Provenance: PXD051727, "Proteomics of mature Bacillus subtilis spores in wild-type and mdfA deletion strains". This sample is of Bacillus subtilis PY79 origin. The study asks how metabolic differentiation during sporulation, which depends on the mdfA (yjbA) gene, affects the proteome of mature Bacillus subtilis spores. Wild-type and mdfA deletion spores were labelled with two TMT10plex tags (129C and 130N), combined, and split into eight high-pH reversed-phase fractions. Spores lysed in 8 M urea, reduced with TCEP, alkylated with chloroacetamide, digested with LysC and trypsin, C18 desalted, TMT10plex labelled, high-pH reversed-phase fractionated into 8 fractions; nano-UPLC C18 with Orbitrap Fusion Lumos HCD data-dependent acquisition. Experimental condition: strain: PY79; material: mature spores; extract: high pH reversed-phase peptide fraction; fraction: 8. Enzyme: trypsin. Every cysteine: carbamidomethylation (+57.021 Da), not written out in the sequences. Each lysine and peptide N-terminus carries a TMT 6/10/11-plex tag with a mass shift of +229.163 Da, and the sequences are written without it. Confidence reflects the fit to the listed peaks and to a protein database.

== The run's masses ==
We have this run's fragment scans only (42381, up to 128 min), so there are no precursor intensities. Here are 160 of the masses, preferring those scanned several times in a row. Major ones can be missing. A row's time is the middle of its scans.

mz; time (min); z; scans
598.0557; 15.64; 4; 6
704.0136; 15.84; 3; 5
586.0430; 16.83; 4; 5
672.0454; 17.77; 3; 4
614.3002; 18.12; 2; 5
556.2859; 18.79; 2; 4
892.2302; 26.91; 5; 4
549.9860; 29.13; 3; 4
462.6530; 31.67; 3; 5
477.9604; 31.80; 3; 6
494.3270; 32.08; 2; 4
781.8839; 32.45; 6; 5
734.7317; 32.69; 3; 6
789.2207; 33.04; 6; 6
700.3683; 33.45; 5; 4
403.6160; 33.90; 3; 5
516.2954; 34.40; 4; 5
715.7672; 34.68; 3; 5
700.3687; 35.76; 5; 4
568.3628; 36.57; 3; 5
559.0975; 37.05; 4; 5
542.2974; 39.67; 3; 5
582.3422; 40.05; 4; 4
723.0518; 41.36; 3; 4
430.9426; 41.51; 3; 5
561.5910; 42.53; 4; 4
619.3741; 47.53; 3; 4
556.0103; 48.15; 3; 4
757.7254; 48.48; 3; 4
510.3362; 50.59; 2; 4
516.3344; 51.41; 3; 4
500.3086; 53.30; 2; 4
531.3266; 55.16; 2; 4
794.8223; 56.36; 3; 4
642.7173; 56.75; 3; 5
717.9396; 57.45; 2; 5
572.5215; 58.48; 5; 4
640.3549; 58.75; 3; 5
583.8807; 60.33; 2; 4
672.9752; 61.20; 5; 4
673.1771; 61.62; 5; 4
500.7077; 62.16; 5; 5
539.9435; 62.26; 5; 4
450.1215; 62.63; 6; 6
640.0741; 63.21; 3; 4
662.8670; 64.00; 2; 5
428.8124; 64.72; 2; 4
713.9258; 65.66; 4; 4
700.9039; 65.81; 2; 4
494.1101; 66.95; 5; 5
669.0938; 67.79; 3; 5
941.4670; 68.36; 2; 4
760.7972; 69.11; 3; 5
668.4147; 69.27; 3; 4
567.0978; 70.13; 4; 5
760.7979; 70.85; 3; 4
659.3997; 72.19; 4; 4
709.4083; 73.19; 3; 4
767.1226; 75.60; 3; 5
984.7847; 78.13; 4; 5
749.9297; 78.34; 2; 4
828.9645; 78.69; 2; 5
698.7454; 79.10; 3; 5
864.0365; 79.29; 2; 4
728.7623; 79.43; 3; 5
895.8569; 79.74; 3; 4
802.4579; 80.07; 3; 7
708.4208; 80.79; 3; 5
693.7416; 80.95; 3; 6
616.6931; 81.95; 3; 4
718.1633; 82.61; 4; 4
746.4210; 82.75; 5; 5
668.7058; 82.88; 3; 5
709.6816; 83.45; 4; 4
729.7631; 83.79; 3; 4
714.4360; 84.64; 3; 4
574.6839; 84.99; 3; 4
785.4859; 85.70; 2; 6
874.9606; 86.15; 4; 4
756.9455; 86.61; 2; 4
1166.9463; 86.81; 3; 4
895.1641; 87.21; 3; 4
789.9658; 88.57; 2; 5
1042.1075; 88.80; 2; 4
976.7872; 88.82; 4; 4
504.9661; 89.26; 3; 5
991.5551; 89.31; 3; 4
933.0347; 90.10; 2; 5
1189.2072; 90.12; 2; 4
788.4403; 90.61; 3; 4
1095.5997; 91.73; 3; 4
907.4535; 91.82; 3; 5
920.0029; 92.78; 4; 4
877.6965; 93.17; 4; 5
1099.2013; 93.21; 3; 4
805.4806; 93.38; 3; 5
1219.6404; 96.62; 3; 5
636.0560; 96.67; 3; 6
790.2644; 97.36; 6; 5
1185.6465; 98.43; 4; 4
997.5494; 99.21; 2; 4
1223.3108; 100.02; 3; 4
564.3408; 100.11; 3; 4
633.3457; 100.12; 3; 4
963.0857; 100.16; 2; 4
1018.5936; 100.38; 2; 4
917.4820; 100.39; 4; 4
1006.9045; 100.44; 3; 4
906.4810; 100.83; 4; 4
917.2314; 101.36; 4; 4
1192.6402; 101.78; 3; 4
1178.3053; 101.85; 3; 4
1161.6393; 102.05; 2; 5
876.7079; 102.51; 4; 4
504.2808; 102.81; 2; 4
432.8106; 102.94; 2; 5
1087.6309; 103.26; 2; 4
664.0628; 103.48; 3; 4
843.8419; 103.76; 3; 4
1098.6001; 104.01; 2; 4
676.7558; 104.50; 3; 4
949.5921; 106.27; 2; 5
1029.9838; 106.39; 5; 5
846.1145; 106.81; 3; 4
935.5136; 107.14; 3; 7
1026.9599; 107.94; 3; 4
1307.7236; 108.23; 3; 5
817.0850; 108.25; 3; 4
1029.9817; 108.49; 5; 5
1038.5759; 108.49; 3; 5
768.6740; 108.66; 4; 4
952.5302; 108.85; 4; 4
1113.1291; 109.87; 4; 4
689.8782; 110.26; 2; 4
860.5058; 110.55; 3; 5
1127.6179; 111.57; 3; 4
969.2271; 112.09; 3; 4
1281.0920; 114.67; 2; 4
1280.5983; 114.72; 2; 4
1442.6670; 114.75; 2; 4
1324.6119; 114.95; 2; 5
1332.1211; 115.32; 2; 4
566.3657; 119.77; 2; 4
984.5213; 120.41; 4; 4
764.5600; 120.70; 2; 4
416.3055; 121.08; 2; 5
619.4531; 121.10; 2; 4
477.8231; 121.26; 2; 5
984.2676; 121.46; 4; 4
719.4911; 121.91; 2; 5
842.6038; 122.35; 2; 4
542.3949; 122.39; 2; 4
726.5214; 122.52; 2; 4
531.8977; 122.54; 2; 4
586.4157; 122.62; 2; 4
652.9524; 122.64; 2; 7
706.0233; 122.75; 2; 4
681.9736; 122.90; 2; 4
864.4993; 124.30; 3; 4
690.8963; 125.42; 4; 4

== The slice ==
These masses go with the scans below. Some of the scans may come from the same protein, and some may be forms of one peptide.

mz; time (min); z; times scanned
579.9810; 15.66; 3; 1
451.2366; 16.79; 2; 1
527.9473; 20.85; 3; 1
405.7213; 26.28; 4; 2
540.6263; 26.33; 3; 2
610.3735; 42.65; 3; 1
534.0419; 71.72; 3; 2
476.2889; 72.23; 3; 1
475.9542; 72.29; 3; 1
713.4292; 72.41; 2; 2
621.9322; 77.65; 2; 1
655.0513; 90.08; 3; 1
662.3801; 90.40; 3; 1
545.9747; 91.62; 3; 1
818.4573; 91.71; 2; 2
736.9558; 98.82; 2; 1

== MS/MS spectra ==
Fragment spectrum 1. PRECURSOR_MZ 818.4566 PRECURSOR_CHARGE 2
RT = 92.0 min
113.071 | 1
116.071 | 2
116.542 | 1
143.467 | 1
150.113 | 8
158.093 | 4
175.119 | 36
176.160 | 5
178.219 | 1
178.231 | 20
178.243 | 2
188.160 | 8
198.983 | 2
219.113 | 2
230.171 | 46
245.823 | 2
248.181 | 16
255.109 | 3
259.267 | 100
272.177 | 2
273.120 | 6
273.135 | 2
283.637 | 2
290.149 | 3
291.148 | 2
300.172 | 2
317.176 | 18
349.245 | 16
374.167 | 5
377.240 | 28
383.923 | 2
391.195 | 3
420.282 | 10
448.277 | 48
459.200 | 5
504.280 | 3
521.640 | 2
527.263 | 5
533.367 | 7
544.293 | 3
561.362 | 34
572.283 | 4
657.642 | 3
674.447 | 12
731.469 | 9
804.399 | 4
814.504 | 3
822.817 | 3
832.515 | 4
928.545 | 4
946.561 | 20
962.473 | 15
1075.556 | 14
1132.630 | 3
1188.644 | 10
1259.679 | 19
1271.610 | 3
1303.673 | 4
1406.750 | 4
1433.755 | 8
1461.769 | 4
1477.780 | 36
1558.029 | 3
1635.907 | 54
Proposed peptides:
1. FAIIGTNWITDR | 99%
From: scyllo-inositol 2-dehydrogenase (NADP(+)) IolU (iolU, O05265)
Interpreted peaks:
| m/z | ion |
|---|---|
| 175.119 | y1 |
| 290.149 | y2 |
| 391.195 | y3 |
| 504.280 | y4 |
| 804.399 | y6 |
| 962.473 | y8 |
| 1075.556 | y9 |
| 1188.644 | y10 |
| 1259.679 | y11 |
| 377.240 | b1 |
| 448.277 | b2 |
| 561.362 | b3 |
| 674.447 | b4 |
| 731.469 | b5 |
| 832.515 | b6 |
| 946.561 | b7 |
| 1132.630 | b8 |
| 158.093 | y1-NH3 |
| 273.120 | y2-NH3 |
| 374.167 | y3-NH3 |
| 814.504 | b6-H2O |
| 928.545 | b7-H2O |
| 349.245 | a1 |
| 420.282 | a2 |
| 533.367 | a3 |
| 1635.907 | parent |
| 272.177 | internal-WI-CO |
| 300.172 | internal-WI |
| 459.200 | internal-GTNW |
| 230.171 | cleaved tag |

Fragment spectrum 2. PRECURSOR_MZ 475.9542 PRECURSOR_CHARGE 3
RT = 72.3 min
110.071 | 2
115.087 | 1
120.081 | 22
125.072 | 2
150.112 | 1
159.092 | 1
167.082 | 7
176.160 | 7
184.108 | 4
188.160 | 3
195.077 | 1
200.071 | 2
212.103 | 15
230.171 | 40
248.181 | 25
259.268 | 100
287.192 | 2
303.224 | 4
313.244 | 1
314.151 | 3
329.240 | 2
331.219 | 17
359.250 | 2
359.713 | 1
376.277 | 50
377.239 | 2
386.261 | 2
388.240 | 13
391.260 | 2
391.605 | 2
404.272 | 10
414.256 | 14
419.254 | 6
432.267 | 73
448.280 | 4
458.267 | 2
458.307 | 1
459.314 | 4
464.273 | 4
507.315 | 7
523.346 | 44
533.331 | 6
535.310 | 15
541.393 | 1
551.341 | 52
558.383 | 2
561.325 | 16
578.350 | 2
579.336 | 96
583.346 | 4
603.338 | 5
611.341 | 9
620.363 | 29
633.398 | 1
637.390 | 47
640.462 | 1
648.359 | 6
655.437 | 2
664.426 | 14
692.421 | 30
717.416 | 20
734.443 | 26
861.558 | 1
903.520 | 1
Proposed peptides:
1. TTFLPNFK | 99%
From: scyllo-inositol 2-dehydrogenase (NADP(+)) IolU (iolU, O05265)
Interpreted peaks:
| m/z | ion |
|---|---|
| 376.277 | y1 |
| 523.346 | y2 |
| 637.390 | y3 |
| 734.443 | y4 |
| 331.219 | b1 |
| 432.267 | b2 |
| 579.336 | b3 |
| 692.421 | b4 |
| 903.520 | b6 |
| 359.250 | y1-NH3 |
| 620.363 | y3-NH3 |
| 717.416 | y4-NH3 |
| 414.256 | b2-H2O |
| 561.325 | b3-H2O |
| 303.224 | a1 |
| 404.272 | a2 |
| 551.341 | a3 |
| 664.426 | a4 |
| 184.108 | internal-PN-CO |
| 212.103 | internal-PN |
| 120.081 | imm(F) |
| 230.171 | cleaved tag |

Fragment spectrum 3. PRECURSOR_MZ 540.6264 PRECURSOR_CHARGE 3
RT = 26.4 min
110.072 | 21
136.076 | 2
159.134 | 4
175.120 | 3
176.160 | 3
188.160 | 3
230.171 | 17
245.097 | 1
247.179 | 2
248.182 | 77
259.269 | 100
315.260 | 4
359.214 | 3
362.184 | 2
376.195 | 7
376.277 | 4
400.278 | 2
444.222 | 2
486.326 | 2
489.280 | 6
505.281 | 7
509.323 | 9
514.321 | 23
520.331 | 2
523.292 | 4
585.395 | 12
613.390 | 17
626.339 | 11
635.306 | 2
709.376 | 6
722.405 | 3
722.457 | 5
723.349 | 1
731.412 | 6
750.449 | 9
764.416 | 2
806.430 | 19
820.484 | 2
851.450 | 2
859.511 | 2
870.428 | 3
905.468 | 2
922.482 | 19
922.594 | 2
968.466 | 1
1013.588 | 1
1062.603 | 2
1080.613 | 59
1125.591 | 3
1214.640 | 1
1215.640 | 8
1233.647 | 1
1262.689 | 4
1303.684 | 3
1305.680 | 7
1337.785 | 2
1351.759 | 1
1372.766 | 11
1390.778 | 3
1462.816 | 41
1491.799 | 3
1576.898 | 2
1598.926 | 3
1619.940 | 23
Proposed peptides:
1. GLNVHPM[+15.9949]HIGGSR | 99%
From: UPF0173 metal-dependent hydrolase YtkL (ytkL, Q795U4)
Interpreted peaks:
| m/z | ion |
|---|---|
| 175.120 | y1 |
| 376.195 | y4 |
| 489.280 | y5 |
| 626.339 | y6 |
| 870.428 | y8 |
| 400.278 | b2 |
| 514.321 | b3 |
| 613.390 | b4 |
| 750.449 | b5 |
| 709.376 | y7-CH4SO |
| 806.430 | y8-CH4SO |
| 486.326 | a3 |
| 585.395 | a4 |
| 722.457 | a5 |
| 110.072 | imm(H) |
| 230.171 | cleaved tag |

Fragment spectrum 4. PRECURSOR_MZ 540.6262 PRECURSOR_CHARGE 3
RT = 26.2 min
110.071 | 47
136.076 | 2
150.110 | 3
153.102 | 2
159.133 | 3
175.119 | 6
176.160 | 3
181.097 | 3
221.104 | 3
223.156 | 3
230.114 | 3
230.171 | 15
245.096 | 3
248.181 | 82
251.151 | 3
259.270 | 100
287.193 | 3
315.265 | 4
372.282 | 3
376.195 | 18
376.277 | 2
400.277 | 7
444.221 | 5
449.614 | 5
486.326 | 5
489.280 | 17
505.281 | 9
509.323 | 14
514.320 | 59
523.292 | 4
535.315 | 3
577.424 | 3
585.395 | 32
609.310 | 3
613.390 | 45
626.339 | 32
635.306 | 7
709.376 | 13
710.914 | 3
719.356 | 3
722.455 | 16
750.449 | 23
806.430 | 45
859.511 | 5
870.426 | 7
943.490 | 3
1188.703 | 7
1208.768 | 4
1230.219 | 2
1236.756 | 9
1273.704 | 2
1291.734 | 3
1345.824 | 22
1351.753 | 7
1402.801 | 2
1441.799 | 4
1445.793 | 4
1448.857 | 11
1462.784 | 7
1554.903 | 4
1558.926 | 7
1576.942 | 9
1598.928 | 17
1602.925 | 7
The same precursor as scan 3 and at about the same time. The peaks in common include that scan's b3, b4, b5, y1, y4, y5, y6 and y8.
Proposed peptides:
1. GLNVHPM[+15.9949]HIGGSR | 99%
From: UPF0173 metal-dependent hydrolase YtkL (ytkL, Q795U4)
Interpreted peaks:
| m/z | ion |
|---|---|
| 175.119 | y1 |
| 376.195 | y4 |
| 489.280 | y5 |
| 626.339 | y6 |
| 870.426 | y8 |
| 287.193 | b1 |
| 400.277 | b2 |
| 514.320 | b3 |
| 613.390 | b4 |
| 750.449 | b5 |
| 609.310 | y6-NH3 |
| 709.376 | y7-CH4SO |
| 806.430 | y8-CH4SO |
| 943.490 | y9-CH4SO |
| 372.282 | a2 |
| 486.326 | a3 |
| 585.395 | a4 |
| 722.455 | a5 |
| 110.071 | imm(H) |
| 230.171 | cleaved tag |

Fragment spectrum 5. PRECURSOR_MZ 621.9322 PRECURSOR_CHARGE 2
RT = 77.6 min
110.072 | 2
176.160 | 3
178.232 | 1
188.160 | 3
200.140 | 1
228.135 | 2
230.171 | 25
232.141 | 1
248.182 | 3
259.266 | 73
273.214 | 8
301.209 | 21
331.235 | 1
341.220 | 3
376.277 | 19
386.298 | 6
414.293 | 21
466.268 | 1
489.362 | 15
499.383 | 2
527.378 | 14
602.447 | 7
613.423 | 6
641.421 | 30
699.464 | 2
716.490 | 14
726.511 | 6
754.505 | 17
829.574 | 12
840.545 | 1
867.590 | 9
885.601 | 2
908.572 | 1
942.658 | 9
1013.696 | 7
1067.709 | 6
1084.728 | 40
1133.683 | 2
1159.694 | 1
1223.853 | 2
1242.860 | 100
Proposed peptides:
1. ALLNIIK | 95%
2. ALINILK | 5%
From: Uncharacterized protein YhfM (yhfM, O07611)
Interpreted peaks (top candidate):
| m/z | ion |
|---|---|
| 376.277 | y1 |
| 489.362 | y2 |
| 602.447 | y3 |
| 716.490 | y4 |
| 829.574 | y5 |
| 942.658 | y6 |
| 301.209 | b1 |
| 414.293 | b2 |
| 527.378 | b3 |
| 641.421 | b4 |
| 754.505 | b5 |
| 867.590 | b6 |
| 699.464 | y4-NH3 |
| 273.214 | a1 |
| 386.298 | a2 |
| 499.383 | a3 |
| 726.511 | a5 |
| 613.423 | parent-NH3++ |
| 1242.860 | parent |
| 200.140 | internal-LN-CO |
| 228.135 | internal-LN |
| 341.220 | internal-LLN |
| 230.171 | cleaved tag |

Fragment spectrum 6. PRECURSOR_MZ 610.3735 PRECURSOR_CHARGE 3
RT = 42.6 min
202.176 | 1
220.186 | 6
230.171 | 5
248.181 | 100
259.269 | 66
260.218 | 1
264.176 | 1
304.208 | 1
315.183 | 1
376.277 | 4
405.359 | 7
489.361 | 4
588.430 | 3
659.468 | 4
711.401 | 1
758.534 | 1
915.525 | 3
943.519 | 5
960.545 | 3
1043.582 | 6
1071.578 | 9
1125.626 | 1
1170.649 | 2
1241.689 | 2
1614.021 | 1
Proposed peptides:
1. RNEVSQQVAVLK | 99%
From: Serine--tRNA ligase (serS, P37464)
Interpreted peaks:
| m/z | ion |
|---|---|
| 376.277 | y1 |
| 489.361 | y2 |
| 588.430 | y3 |
| 659.468 | y4 |
| 758.534 | y5 |
| 315.183 | b3++ |
| 943.519 | b6 |
| 1071.578 | b7 |
| 1170.649 | b8 |
| 1241.689 | b9 |
| 711.401 | b4-NH3 |
| 915.525 | a6 |
| 1043.582 | a7 |
| 230.171 | cleaved tag |

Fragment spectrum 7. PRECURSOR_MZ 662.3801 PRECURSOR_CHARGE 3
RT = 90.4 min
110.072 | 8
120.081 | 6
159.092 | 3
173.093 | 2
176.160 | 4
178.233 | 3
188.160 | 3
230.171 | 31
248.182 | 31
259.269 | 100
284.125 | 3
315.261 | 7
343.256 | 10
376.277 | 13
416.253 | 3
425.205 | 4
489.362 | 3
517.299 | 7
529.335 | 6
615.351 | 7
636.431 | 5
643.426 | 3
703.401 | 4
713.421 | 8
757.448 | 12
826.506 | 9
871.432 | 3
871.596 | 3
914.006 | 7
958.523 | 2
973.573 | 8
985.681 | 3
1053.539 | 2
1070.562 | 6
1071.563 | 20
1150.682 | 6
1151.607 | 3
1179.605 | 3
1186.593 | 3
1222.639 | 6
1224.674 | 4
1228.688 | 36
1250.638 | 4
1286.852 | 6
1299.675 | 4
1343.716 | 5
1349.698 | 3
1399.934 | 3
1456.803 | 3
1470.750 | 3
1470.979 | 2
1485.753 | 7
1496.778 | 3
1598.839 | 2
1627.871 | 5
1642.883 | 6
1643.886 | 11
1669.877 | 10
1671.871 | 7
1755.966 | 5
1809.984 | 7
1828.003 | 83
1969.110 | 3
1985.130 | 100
Proposed peptides: none found

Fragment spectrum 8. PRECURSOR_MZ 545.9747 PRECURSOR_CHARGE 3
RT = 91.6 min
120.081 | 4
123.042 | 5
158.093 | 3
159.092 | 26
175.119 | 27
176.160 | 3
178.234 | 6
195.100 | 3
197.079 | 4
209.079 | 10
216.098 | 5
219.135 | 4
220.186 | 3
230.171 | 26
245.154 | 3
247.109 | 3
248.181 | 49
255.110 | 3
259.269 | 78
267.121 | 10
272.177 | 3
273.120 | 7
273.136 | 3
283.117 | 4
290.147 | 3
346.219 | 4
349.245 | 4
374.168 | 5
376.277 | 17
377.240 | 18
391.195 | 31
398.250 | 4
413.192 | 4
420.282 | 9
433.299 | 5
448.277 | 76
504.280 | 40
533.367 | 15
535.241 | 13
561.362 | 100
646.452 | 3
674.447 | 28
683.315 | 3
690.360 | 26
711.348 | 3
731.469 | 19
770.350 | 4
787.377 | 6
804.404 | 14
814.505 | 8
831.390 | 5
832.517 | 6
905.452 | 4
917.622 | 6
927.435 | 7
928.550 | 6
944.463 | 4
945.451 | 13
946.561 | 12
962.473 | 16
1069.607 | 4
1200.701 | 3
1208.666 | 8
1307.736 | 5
Same neutral mass as scan 1, at another charge and at about the same time. Recurring here: that scan's b6, b7, y1, y2, y3, y4, y6 and y8.
Proposed peptides:
1. FAIIGTNWITDR | 99%
From: scyllo-inositol 2-dehydrogenase (NADP(+)) IolU (iolU, O05265)
Interpreted peaks:
| m/z | ion |
|---|---|
| 175.119 | y1 |
| 290.147 | y2 |
| 391.195 | y3 |
| 504.280 | y4 |
| 690.360 | y5 |
| 804.404 | y6 |
| 905.452 | y7 |
| 962.473 | y8 |
| 377.240 | b1 |
| 448.277 | b2 |
| 561.362 | b3 |
| 674.447 | b4 |
| 731.469 | b5 |
| 832.517 | b6 |
| 946.561 | b7 |
| 158.093 | y1-NH3 |
| 273.120 | y2-NH3 |
| 374.168 | y3-NH3 |
| 787.377 | y6-NH3 |
| 944.463 | y8-H2O |
| 945.451 | y8-NH3 |
| 814.505 | b6-H2O |
| 928.550 | b7-H2O |
| 349.245 | a1 |
| 420.282 | a2 |
| 533.367 | a3 |
| 646.452 | a4 |
| 216.098 | internal-TN |
| 120.081 | imm(F) |
| 159.092 | imm(W) |
| 230.171 | cleaved tag |

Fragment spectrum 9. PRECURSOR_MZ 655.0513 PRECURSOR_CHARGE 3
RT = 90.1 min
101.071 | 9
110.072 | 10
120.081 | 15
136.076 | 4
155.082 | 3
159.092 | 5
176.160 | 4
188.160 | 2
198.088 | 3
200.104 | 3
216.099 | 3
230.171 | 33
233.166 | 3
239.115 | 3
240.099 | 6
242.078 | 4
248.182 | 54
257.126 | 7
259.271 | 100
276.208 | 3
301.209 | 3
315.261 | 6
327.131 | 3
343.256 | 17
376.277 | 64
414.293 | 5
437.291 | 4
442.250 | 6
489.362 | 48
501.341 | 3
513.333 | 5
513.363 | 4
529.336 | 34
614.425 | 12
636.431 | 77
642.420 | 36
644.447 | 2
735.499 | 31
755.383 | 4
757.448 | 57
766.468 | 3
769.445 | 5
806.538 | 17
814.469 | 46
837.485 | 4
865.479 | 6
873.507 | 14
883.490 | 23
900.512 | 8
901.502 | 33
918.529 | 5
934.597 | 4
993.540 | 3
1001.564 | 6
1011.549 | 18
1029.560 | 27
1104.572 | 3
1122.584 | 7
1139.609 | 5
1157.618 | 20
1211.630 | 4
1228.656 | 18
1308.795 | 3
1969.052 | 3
Proposed peptides:
1. LWIDGSQQAVFLK | 99%
From: Uncharacterized protein YhfM (yhfM, O07611)
Interpreted peaks:
| m/z | ion |
|---|---|
| 376.277 | y1 |
| 489.362 | y2 |
| 636.431 | y3 |
| 735.499 | y4 |
| 806.538 | y5 |
| 934.597 | y6 |
| 343.256 | b1 |
| 529.336 | b2 |
| 642.420 | b3 |
| 757.448 | b4 |
| 814.469 | b5 |
| 901.502 | b6 |
| 1029.560 | b7 |
| 1157.618 | b8 |
| 1228.656 | b9 |
| 883.490 | b6-H2O |
| 1011.549 | b7-H2O |
| 1139.609 | b8-H2O |
| 1211.630 | b9-NH3 |
| 315.261 | a1 |
| 501.341 | a2 |
| 614.425 | a3 |
| 873.507 | a6 |
| 1001.564 | a7 |
| 198.088 | internal-SQ-H2O |
| 200.104 | internal-QA |
| 216.099 | internal-SQ |
| 257.126 | internal-QQ |
| 101.071 | imm(Q) |
| 120.081 | imm(F) |
| 159.092 | imm(W) |
| 230.171 | cleaved tag |

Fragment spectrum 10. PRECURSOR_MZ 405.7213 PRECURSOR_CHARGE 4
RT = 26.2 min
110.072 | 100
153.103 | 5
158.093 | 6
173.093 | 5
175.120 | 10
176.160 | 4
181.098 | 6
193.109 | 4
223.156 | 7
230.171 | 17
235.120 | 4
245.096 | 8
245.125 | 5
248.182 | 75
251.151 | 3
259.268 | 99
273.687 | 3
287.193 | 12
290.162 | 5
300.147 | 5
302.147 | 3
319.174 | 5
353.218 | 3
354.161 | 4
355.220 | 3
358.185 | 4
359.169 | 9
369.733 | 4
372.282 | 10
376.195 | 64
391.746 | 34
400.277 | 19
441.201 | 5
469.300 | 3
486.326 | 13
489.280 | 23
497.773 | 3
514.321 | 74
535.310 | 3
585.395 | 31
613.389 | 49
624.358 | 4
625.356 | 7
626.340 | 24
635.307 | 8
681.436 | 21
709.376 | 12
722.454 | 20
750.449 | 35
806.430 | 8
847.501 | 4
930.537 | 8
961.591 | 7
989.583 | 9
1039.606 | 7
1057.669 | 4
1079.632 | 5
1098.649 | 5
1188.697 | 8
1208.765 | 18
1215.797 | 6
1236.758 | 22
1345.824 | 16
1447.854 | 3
Same neutral mass as scan 4, at another charge and at about the same time. The peaks in common include that scan's b2, b3, b4, b5, y1, y4, y5 and y6.
Proposed peptides:
1. GLNVHPM[+15.9949]HIGGSR | 99%
From: UPF0173 metal-dependent hydrolase YtkL (ytkL, Q795U4)
Interpreted peaks:
| m/z | ion |
|---|---|
| 175.120 | y1 |
| 319.174 | y3 |
| 376.195 | y4 |
| 489.280 | y5 |
| 626.340 | y6 |
| 287.193 | b1 |
| 400.277 | b2 |
| 514.321 | b3 |
| 613.389 | b4 |
| 750.449 | b5 |
| 847.501 | b6 |
| 497.773 | b7++ |
| 158.093 | y1-NH3 |
| 245.125 | y2-NH3 |
| 302.147 | y3-NH3 |
| 358.185 | y4-H2O |
| 359.169 | y4-NH3 |
| 709.376 | y7-CH4SO |
| 806.430 | y8-CH4SO |
| 930.537 | b7-CH4SO |
| 372.282 | a2 |
| 486.326 | a3 |
| 585.395 | a4 |
| 722.454 | a5 |
| 223.156 | internal-HI-CO |
| 235.120 | internal-HP |
| 245.096 | internal-PM[+15.9949] |
| 251.151 | internal-HI |
| 110.072 | imm(H) |
| 230.171 | cleaved tag |

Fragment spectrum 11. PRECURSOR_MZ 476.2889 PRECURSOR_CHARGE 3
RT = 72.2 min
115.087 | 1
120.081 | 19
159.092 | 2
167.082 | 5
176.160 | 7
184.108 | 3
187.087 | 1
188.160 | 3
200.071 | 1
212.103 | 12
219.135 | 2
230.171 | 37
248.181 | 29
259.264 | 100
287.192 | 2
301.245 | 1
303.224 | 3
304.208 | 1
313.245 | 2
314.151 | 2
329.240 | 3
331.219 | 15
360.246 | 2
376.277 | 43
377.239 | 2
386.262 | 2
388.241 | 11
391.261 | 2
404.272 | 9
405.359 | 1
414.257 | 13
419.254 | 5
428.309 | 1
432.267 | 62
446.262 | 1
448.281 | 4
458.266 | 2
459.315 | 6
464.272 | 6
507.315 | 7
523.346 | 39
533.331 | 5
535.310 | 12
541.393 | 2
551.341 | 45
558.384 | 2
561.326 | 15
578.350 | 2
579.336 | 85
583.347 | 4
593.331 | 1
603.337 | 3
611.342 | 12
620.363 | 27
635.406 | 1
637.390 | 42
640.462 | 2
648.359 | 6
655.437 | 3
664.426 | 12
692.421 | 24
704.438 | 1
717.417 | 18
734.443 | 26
Proposed peptides:
1. TTFLPNFK as its M+1 isotope | 99%
From: scyllo-inositol 2-dehydrogenase (NADP(+)) IolU (iolU, O05265)
Interpreted peaks:
| m/z | ion |
|---|---|
| 376.277 | y1 |
| 523.346 | y2 |
| 637.390 | y3 |
| 734.443 | y4 |
| 331.219 | b1 |
| 432.267 | b2 |
| 579.336 | b3 |
| 692.421 | b4 |
| 620.363 | y3-NH3 |
| 717.417 | y4-NH3 |
| 414.257 | b2-H2O |
| 561.326 | b3-H2O |
| 303.224 | a1 |
| 404.272 | a2 |
| 551.341 | a3 |
| 664.426 | a4 |
| 184.108 | internal-PN-CO |
| 212.103 | internal-PN |
| 120.081 | imm(F) |
| 230.171 | cleaved tag |

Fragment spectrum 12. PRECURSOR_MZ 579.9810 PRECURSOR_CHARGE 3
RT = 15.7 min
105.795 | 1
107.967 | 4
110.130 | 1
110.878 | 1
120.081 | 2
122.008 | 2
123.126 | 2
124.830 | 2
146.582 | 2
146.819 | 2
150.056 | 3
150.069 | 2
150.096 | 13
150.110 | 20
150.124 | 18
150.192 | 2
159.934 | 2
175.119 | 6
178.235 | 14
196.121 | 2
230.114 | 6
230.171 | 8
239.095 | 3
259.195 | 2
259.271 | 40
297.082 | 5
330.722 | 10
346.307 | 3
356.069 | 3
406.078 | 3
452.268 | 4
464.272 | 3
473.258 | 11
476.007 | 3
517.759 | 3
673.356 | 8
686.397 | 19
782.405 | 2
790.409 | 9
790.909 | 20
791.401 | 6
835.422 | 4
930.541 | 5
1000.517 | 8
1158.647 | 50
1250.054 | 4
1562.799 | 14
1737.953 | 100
Proposed peptides:
1. YAQNEQDQKR | 90%
From: Sigma-G-dependent sporulation-specific SASP protein (csgA, P54379)
Interpreted peaks:
| m/z | ion |
|---|---|
| 175.119 | y1 |
| 330.722 | y3++ |
| 452.268 | y5++ |
| 673.356 | y9++ |
| 464.272 | b2 |
| 835.422 | b5 |
| 230.171 | cleaved tag |

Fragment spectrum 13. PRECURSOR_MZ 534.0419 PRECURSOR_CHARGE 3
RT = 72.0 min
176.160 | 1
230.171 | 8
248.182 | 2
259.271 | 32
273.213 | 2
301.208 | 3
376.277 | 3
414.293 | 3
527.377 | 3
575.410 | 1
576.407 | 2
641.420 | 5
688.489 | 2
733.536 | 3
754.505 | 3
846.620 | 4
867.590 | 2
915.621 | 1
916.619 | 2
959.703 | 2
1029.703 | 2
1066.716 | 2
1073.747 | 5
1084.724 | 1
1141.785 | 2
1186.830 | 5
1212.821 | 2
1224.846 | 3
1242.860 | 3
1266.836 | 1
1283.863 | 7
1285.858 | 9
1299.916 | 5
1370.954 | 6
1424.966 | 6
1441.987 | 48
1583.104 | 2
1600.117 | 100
Against scan 5, the neutral mass is about 357.25 Da heavier. Shared peaks include that scan's b1, b2, b3, b4, b5, b6 and y1. Moved by the same mass: that scan's y2 to 846.620 (y3 here), y3 to 959.703 (y4 here), y4 to 1073.747 (y5 here), y5 to 1186.830 (y6 here), y6 to 1299.916 (y7 here).
Proposed peptides:
1. ALLNIIKK | 99%
From: Uncharacterized protein YhfM (yhfM, O07611)
Interpreted peaks:
| m/z | ion |
|---|---|
| 376.277 | y1 |
| 733.536 | y2 |
| 846.620 | y3 |
| 959.703 | y4 |
| 1073.747 | y5 |
| 1186.830 | y6 |
| 1299.916 | y7 |
| 301.208 | b1 |
| 414.293 | b2 |
| 527.377 | b3 |
| 641.420 | b4 |
| 754.505 | b5 |
| 867.590 | b6 |
| 1224.846 | b7 |
| 273.213 | a1 |
| 1600.117 | parent |
| 230.171 | cleaved tag |

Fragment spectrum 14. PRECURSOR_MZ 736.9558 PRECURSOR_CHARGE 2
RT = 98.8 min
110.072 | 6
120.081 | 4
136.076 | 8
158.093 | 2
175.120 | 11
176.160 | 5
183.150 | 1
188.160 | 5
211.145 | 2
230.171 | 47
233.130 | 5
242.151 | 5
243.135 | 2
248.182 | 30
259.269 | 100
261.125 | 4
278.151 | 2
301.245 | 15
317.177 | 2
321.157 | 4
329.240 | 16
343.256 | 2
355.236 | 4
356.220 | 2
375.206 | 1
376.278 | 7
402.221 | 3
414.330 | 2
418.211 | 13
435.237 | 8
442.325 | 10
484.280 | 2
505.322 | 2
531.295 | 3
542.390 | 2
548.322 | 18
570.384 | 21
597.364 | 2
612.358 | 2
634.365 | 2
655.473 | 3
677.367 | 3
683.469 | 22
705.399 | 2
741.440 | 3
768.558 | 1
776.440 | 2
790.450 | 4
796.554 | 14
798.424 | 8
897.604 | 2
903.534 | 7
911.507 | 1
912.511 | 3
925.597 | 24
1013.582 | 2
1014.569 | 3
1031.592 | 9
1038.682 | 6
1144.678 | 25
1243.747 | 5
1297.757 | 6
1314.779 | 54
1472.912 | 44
Proposed peptides:
1. VLQLLELPYR | 99%
From: Serine--tRNA ligase (serS, P37464)
Interpreted peaks:
| m/z | ion |
|---|---|
| 175.120 | y1 |
| 435.237 | y3 |
| 548.322 | y4 |
| 677.367 | y5 |
| 790.450 | y6 |
| 903.534 | y7 |
| 1031.592 | y8 |
| 1144.678 | y9 |
| 329.240 | b1 |
| 442.325 | b2 |
| 570.384 | b3 |
| 683.469 | b4 |
| 796.554 | b5 |
| 925.597 | b6 |
| 1038.682 | b7 |
| 158.093 | y1-NH3 |
| 321.157 | y2-NH3 |
| 418.211 | y3-NH3 |
| 531.295 | y4-NH3 |
| 1013.582 | y8-H2O |
| 1014.569 | y8-NH3 |
| 301.245 | a1 |
| 414.330 | a2 |
| 542.390 | a3 |
| 655.473 | a4 |
| 768.558 | a5 |
| 897.604 | a6 |
| 1472.912 | parent |
| 355.236 | internal-LQL |
| 356.220 | internal-LLE |
| 484.280 | internal-QLLE |
| 136.076 | imm(Y) |
| 230.171 | cleaved tag |

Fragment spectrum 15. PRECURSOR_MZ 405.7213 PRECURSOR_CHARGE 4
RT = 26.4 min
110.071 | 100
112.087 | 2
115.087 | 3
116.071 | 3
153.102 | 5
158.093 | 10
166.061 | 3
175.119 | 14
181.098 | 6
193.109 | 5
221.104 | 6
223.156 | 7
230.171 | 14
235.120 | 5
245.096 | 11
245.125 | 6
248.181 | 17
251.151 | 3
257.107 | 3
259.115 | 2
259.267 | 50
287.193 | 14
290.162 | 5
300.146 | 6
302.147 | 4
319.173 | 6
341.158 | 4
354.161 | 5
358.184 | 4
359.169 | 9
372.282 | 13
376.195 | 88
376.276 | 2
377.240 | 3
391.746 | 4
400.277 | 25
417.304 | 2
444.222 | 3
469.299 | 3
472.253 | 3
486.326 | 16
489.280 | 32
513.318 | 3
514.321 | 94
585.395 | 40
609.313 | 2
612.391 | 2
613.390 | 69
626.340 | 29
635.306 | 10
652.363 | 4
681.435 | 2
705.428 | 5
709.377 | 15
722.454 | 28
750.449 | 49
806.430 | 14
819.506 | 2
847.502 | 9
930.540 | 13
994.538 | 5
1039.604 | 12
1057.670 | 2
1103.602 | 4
Same precursor as scan 10 and at about the same time. The peaks in common include that scan's b4, b5, b6, y1, y3, y4, y5 and y6.
Proposed peptides:
1. GLNVHPM[+15.9949]HIGGSR | 99%
From: UPF0173 metal-dependent hydrolase YtkL (ytkL, Q795U4)
Interpreted peaks:
| m/z | ion |
|---|---|
| 175.119 | y1 |
| 319.173 | y3 |
| 376.195 | y4 |
| 489.280 | y5 |
| 626.340 | y6 |
| 287.193 | b1 |
| 400.277 | b2 |
| 514.321 | b3 |
| 613.390 | b4 |
| 750.449 | b5 |
| 847.502 | b6 |
| 994.538 | b7 |
| 158.093 | y1-NH3 |
| 245.125 | y2-NH3 |
| 302.147 | y3-NH3 |
| 358.184 | y4-H2O |
| 359.169 | y4-NH3 |
| 472.253 | y5-NH3 |
| 609.313 | y6-NH3 |
| 709.377 | y7-CH4SO |
| 806.430 | y8-CH4SO |
| 930.540 | b7-CH4SO |
| 372.282 | a2 |
| 486.326 | a3 |
| 585.395 | a4 |
| 722.454 | a5 |
| 819.506 | a6 |
| 223.156 | internal-HI-CO |
| 235.120 | internal-HP |
| 245.096 | internal-PM[+15.9949] |
| 251.151 | internal-HI |
| 110.071 | imm(H) |
| 112.087 | imm(R-NH3) |
| 230.171 | cleaved tag |

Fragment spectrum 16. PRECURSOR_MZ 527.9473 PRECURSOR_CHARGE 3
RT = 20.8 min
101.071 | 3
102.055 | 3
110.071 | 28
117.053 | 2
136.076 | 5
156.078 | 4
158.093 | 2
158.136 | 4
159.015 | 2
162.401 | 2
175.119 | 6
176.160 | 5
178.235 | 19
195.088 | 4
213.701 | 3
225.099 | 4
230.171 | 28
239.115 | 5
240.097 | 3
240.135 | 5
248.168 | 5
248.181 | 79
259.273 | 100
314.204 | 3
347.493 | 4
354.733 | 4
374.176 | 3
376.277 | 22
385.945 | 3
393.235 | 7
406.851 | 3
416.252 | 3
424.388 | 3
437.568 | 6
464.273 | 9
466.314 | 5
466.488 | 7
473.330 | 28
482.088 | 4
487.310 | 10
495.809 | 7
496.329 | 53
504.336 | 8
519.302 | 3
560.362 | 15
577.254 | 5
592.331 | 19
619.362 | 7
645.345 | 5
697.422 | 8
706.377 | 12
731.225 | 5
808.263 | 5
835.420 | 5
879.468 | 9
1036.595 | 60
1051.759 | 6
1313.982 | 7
Proposed peptides:
1. YAQNEQDQK | 99%
From: Sigma-G-dependent sporulation-specific SASP protein (csgA, P54379)
Interpreted peaks:
| m/z | ion |
|---|---|
| 376.277 | y1 |
| 504.336 | y2 |
| 619.362 | y3 |
| 393.235 | b1 |
| 464.273 | b2 |
| 592.331 | b3 |
| 706.377 | b4 |
| 835.420 | b5 |
| 487.310 | y2-NH3 |
| 101.071 | imm(Q) |
| 102.055 | imm(E) |
| 136.076 | imm(Y) |
| 230.171 | cleaved tag |

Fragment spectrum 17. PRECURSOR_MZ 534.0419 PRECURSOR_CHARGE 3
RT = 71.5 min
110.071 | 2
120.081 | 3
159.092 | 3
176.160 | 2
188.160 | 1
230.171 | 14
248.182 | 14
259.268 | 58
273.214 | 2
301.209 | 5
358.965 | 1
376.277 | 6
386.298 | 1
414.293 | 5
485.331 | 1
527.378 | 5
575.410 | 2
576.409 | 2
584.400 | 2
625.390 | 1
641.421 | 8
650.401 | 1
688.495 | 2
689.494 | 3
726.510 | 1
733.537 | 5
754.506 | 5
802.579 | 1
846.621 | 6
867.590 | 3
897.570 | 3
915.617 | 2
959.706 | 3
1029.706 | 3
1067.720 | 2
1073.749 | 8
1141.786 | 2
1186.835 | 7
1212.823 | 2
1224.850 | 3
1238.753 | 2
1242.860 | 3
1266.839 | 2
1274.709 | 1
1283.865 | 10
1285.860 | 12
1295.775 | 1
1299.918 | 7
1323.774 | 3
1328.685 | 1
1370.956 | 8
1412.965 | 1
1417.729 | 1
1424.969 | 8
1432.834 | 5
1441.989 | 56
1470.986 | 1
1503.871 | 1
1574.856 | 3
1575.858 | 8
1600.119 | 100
Same precursor as scan 13. Shared peaks include that scan's b7, y1, y2, y3, y4, y5, y6 and y7.
Proposed peptides:
1. ALLNIIKK | 99%
From: Uncharacterized protein YhfM (yhfM, O07611)
Interpreted peaks:
| m/z | ion |
|---|---|
| 376.277 | y1 |
| 733.537 | y2 |
| 846.621 | y3 |
| 959.706 | y4 |
| 1073.749 | y5 |
| 1186.835 | y6 |
| 1299.918 | y7 |
| 301.209 | b1 |
| 414.293 | b2 |
| 527.378 | b3 |
| 641.421 | b4 |
| 754.506 | b5 |
| 867.590 | b6 |
| 1224.850 | b7 |
| 273.214 | a1 |
| 386.298 | a2 |
| 726.510 | a5 |
| 1600.119 | parent |
| 230.171 | cleaved tag |

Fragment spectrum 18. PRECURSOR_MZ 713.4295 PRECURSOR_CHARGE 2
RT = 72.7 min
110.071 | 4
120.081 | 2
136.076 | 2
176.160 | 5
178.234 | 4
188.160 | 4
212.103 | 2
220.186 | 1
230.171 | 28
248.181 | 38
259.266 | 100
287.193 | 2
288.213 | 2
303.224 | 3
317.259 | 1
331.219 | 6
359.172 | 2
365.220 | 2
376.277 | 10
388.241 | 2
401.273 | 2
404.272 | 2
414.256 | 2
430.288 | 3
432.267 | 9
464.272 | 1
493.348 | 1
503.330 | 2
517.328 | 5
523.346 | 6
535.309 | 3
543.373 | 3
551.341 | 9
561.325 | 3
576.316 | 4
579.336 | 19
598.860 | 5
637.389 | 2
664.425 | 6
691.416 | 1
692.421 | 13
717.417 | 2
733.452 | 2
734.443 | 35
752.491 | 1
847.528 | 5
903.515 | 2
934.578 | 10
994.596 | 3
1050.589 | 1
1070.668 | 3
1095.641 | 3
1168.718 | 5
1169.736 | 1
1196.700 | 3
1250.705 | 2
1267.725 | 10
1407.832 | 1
Same neutral mass as scan 2, in a different charge state and at about the same time. Recurring here: scan 2's b2, b3, b4, b6, y1, y2, y3 and y4.
Proposed peptides:
1. TTFLPNFK | 99%
From: scyllo-inositol 2-dehydrogenase (NADP(+)) IolU (iolU, O05265)
Interpreted peaks:
| m/z | ion |
|---|---|
| 376.277 | y1 |
| 523.346 | y2 |
| 637.389 | y3 |
| 734.443 | y4 |
| 847.528 | y5 |
| 994.596 | y6 |
| 1095.641 | y7 |
| 331.219 | b1 |
| 432.267 | b2 |
| 579.336 | b3 |
| 692.421 | b4 |
| 903.515 | b6 |
| 1050.589 | b7 |
| 717.417 | y4-NH3 |
| 414.256 | b2-H2O |
| 561.325 | b3-H2O |
| 303.224 | a1 |
| 404.272 | a2 |
| 551.341 | a3 |
| 664.425 | a4 |
| 359.172 | internal-PNF |
| 120.081 | imm(F) |
| 230.171 | cleaved tag |

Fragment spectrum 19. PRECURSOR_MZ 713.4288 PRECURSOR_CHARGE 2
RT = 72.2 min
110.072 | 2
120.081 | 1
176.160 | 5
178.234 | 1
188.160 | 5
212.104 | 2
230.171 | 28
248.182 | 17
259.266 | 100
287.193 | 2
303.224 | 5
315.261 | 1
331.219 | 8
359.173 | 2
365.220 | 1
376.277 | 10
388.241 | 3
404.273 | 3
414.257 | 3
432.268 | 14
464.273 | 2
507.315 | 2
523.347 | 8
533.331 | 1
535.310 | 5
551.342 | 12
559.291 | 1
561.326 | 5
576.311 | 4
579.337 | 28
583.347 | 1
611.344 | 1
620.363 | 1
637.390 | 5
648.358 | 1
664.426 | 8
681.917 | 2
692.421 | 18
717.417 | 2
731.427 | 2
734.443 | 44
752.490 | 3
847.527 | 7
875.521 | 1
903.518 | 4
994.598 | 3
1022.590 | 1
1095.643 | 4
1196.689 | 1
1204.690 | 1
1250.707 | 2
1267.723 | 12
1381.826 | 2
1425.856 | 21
Same precursor as scan 18. Recurring here: scan 18's b6, y1, y2, y3, y4, y5, y6 and y7.
Proposed peptides:
1. TTFLPNFK | 99%
From: scyllo-inositol 2-dehydrogenase (NADP(+)) IolU (iolU, O05265)
Interpreted peaks:
| m/z | ion |
|---|---|
| 376.277 | y1 |
| 523.347 | y2 |
| 637.390 | y3 |
| 734.443 | y4 |
| 847.527 | y5 |
| 994.598 | y6 |
| 1095.643 | y7 |
| 331.219 | b1 |
| 432.268 | b2 |
| 579.337 | b3 |
| 692.421 | b4 |
| 903.518 | b6 |
| 620.363 | y3-NH3 |
| 717.417 | y4-NH3 |
| 414.257 | b2-H2O |
| 561.326 | b3-H2O |
| 303.224 | a1 |
| 404.273 | a2 |
| 551.342 | a3 |
| 664.426 | a4 |
| 875.521 | a6 |
| 1425.856 | parent |
| 212.104 | internal-PN |
| 359.173 | internal-PNF |
| 120.081 | imm(F) |
| 230.171 | cleaved tag |

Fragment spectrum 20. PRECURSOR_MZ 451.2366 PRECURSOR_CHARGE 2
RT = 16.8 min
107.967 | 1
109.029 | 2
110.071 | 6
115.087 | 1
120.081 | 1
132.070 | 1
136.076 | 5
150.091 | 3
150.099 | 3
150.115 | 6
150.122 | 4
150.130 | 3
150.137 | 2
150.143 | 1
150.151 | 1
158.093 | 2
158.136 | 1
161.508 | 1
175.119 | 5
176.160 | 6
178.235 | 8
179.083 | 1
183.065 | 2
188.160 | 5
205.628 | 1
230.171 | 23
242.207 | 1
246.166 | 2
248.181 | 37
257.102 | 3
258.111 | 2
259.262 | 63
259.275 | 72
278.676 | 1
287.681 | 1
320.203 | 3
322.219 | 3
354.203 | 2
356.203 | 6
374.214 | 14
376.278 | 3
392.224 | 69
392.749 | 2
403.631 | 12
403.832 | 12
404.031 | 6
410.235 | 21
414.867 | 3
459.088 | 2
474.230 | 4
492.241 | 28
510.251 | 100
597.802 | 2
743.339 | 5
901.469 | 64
Proposed peptides: no reliable match

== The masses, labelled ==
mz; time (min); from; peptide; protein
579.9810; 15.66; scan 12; YAQNEQDQKR; csgA
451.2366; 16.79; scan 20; unknown; -
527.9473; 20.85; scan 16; YAQNEQDQK; csgA
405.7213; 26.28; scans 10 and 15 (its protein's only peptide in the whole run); GLNVHPM[+15.9949]HIGGSR; ytkL (rests on one peptide)
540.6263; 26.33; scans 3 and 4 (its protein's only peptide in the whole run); GLNVHPM[+15.9949]HIGGSR; ytkL (rests on one peptide)
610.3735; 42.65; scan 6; RNEVSQQVAVLK; serS
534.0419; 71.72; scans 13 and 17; ALLNIIKK; yhfM
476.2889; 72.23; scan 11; TTFLPNFK as its M+1 isotope; iolU
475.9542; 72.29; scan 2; TTFLPNFK; iolU
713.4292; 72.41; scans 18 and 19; TTFLPNFK; iolU
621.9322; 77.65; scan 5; ALLNIIK; yhfM
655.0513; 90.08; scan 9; LWIDGSQQAVFLK; yhfM
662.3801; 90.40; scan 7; unknown; -
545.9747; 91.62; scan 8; FAIIGTNWITDR; iolU
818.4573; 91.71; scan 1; FAIIGTNWITDR; iolU
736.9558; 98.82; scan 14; VLQLLELPYR; serS

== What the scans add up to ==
- Scans 1, 2, 8, 11, 18 and 19: 2 peptides of scyllo-inositol 2-dehydrogenase (NADP(+)) IolU (iolU, O05265). These scans cover residues 4-15 and 123-130 of its 328 residues.
- Scans 5, 9, 13 and 17: 3 peptides of Uncharacterized protein YhfM (yhfM, O07611). These scans cover residues 94-106 and 120-127 of its 131 residues.
- Scans 6 and 14: 2 peptides of Serine--tRNA ligase (serS, P37464). These scans cover residues 52-63 and 309-318 of its 425 residues.
- Scans 12 and 16: 2 peptides of Sigma-G-dependent sporulation-specific SASP protein (csgA, P54379). These scans cover residues 61-70 of its 82 residues.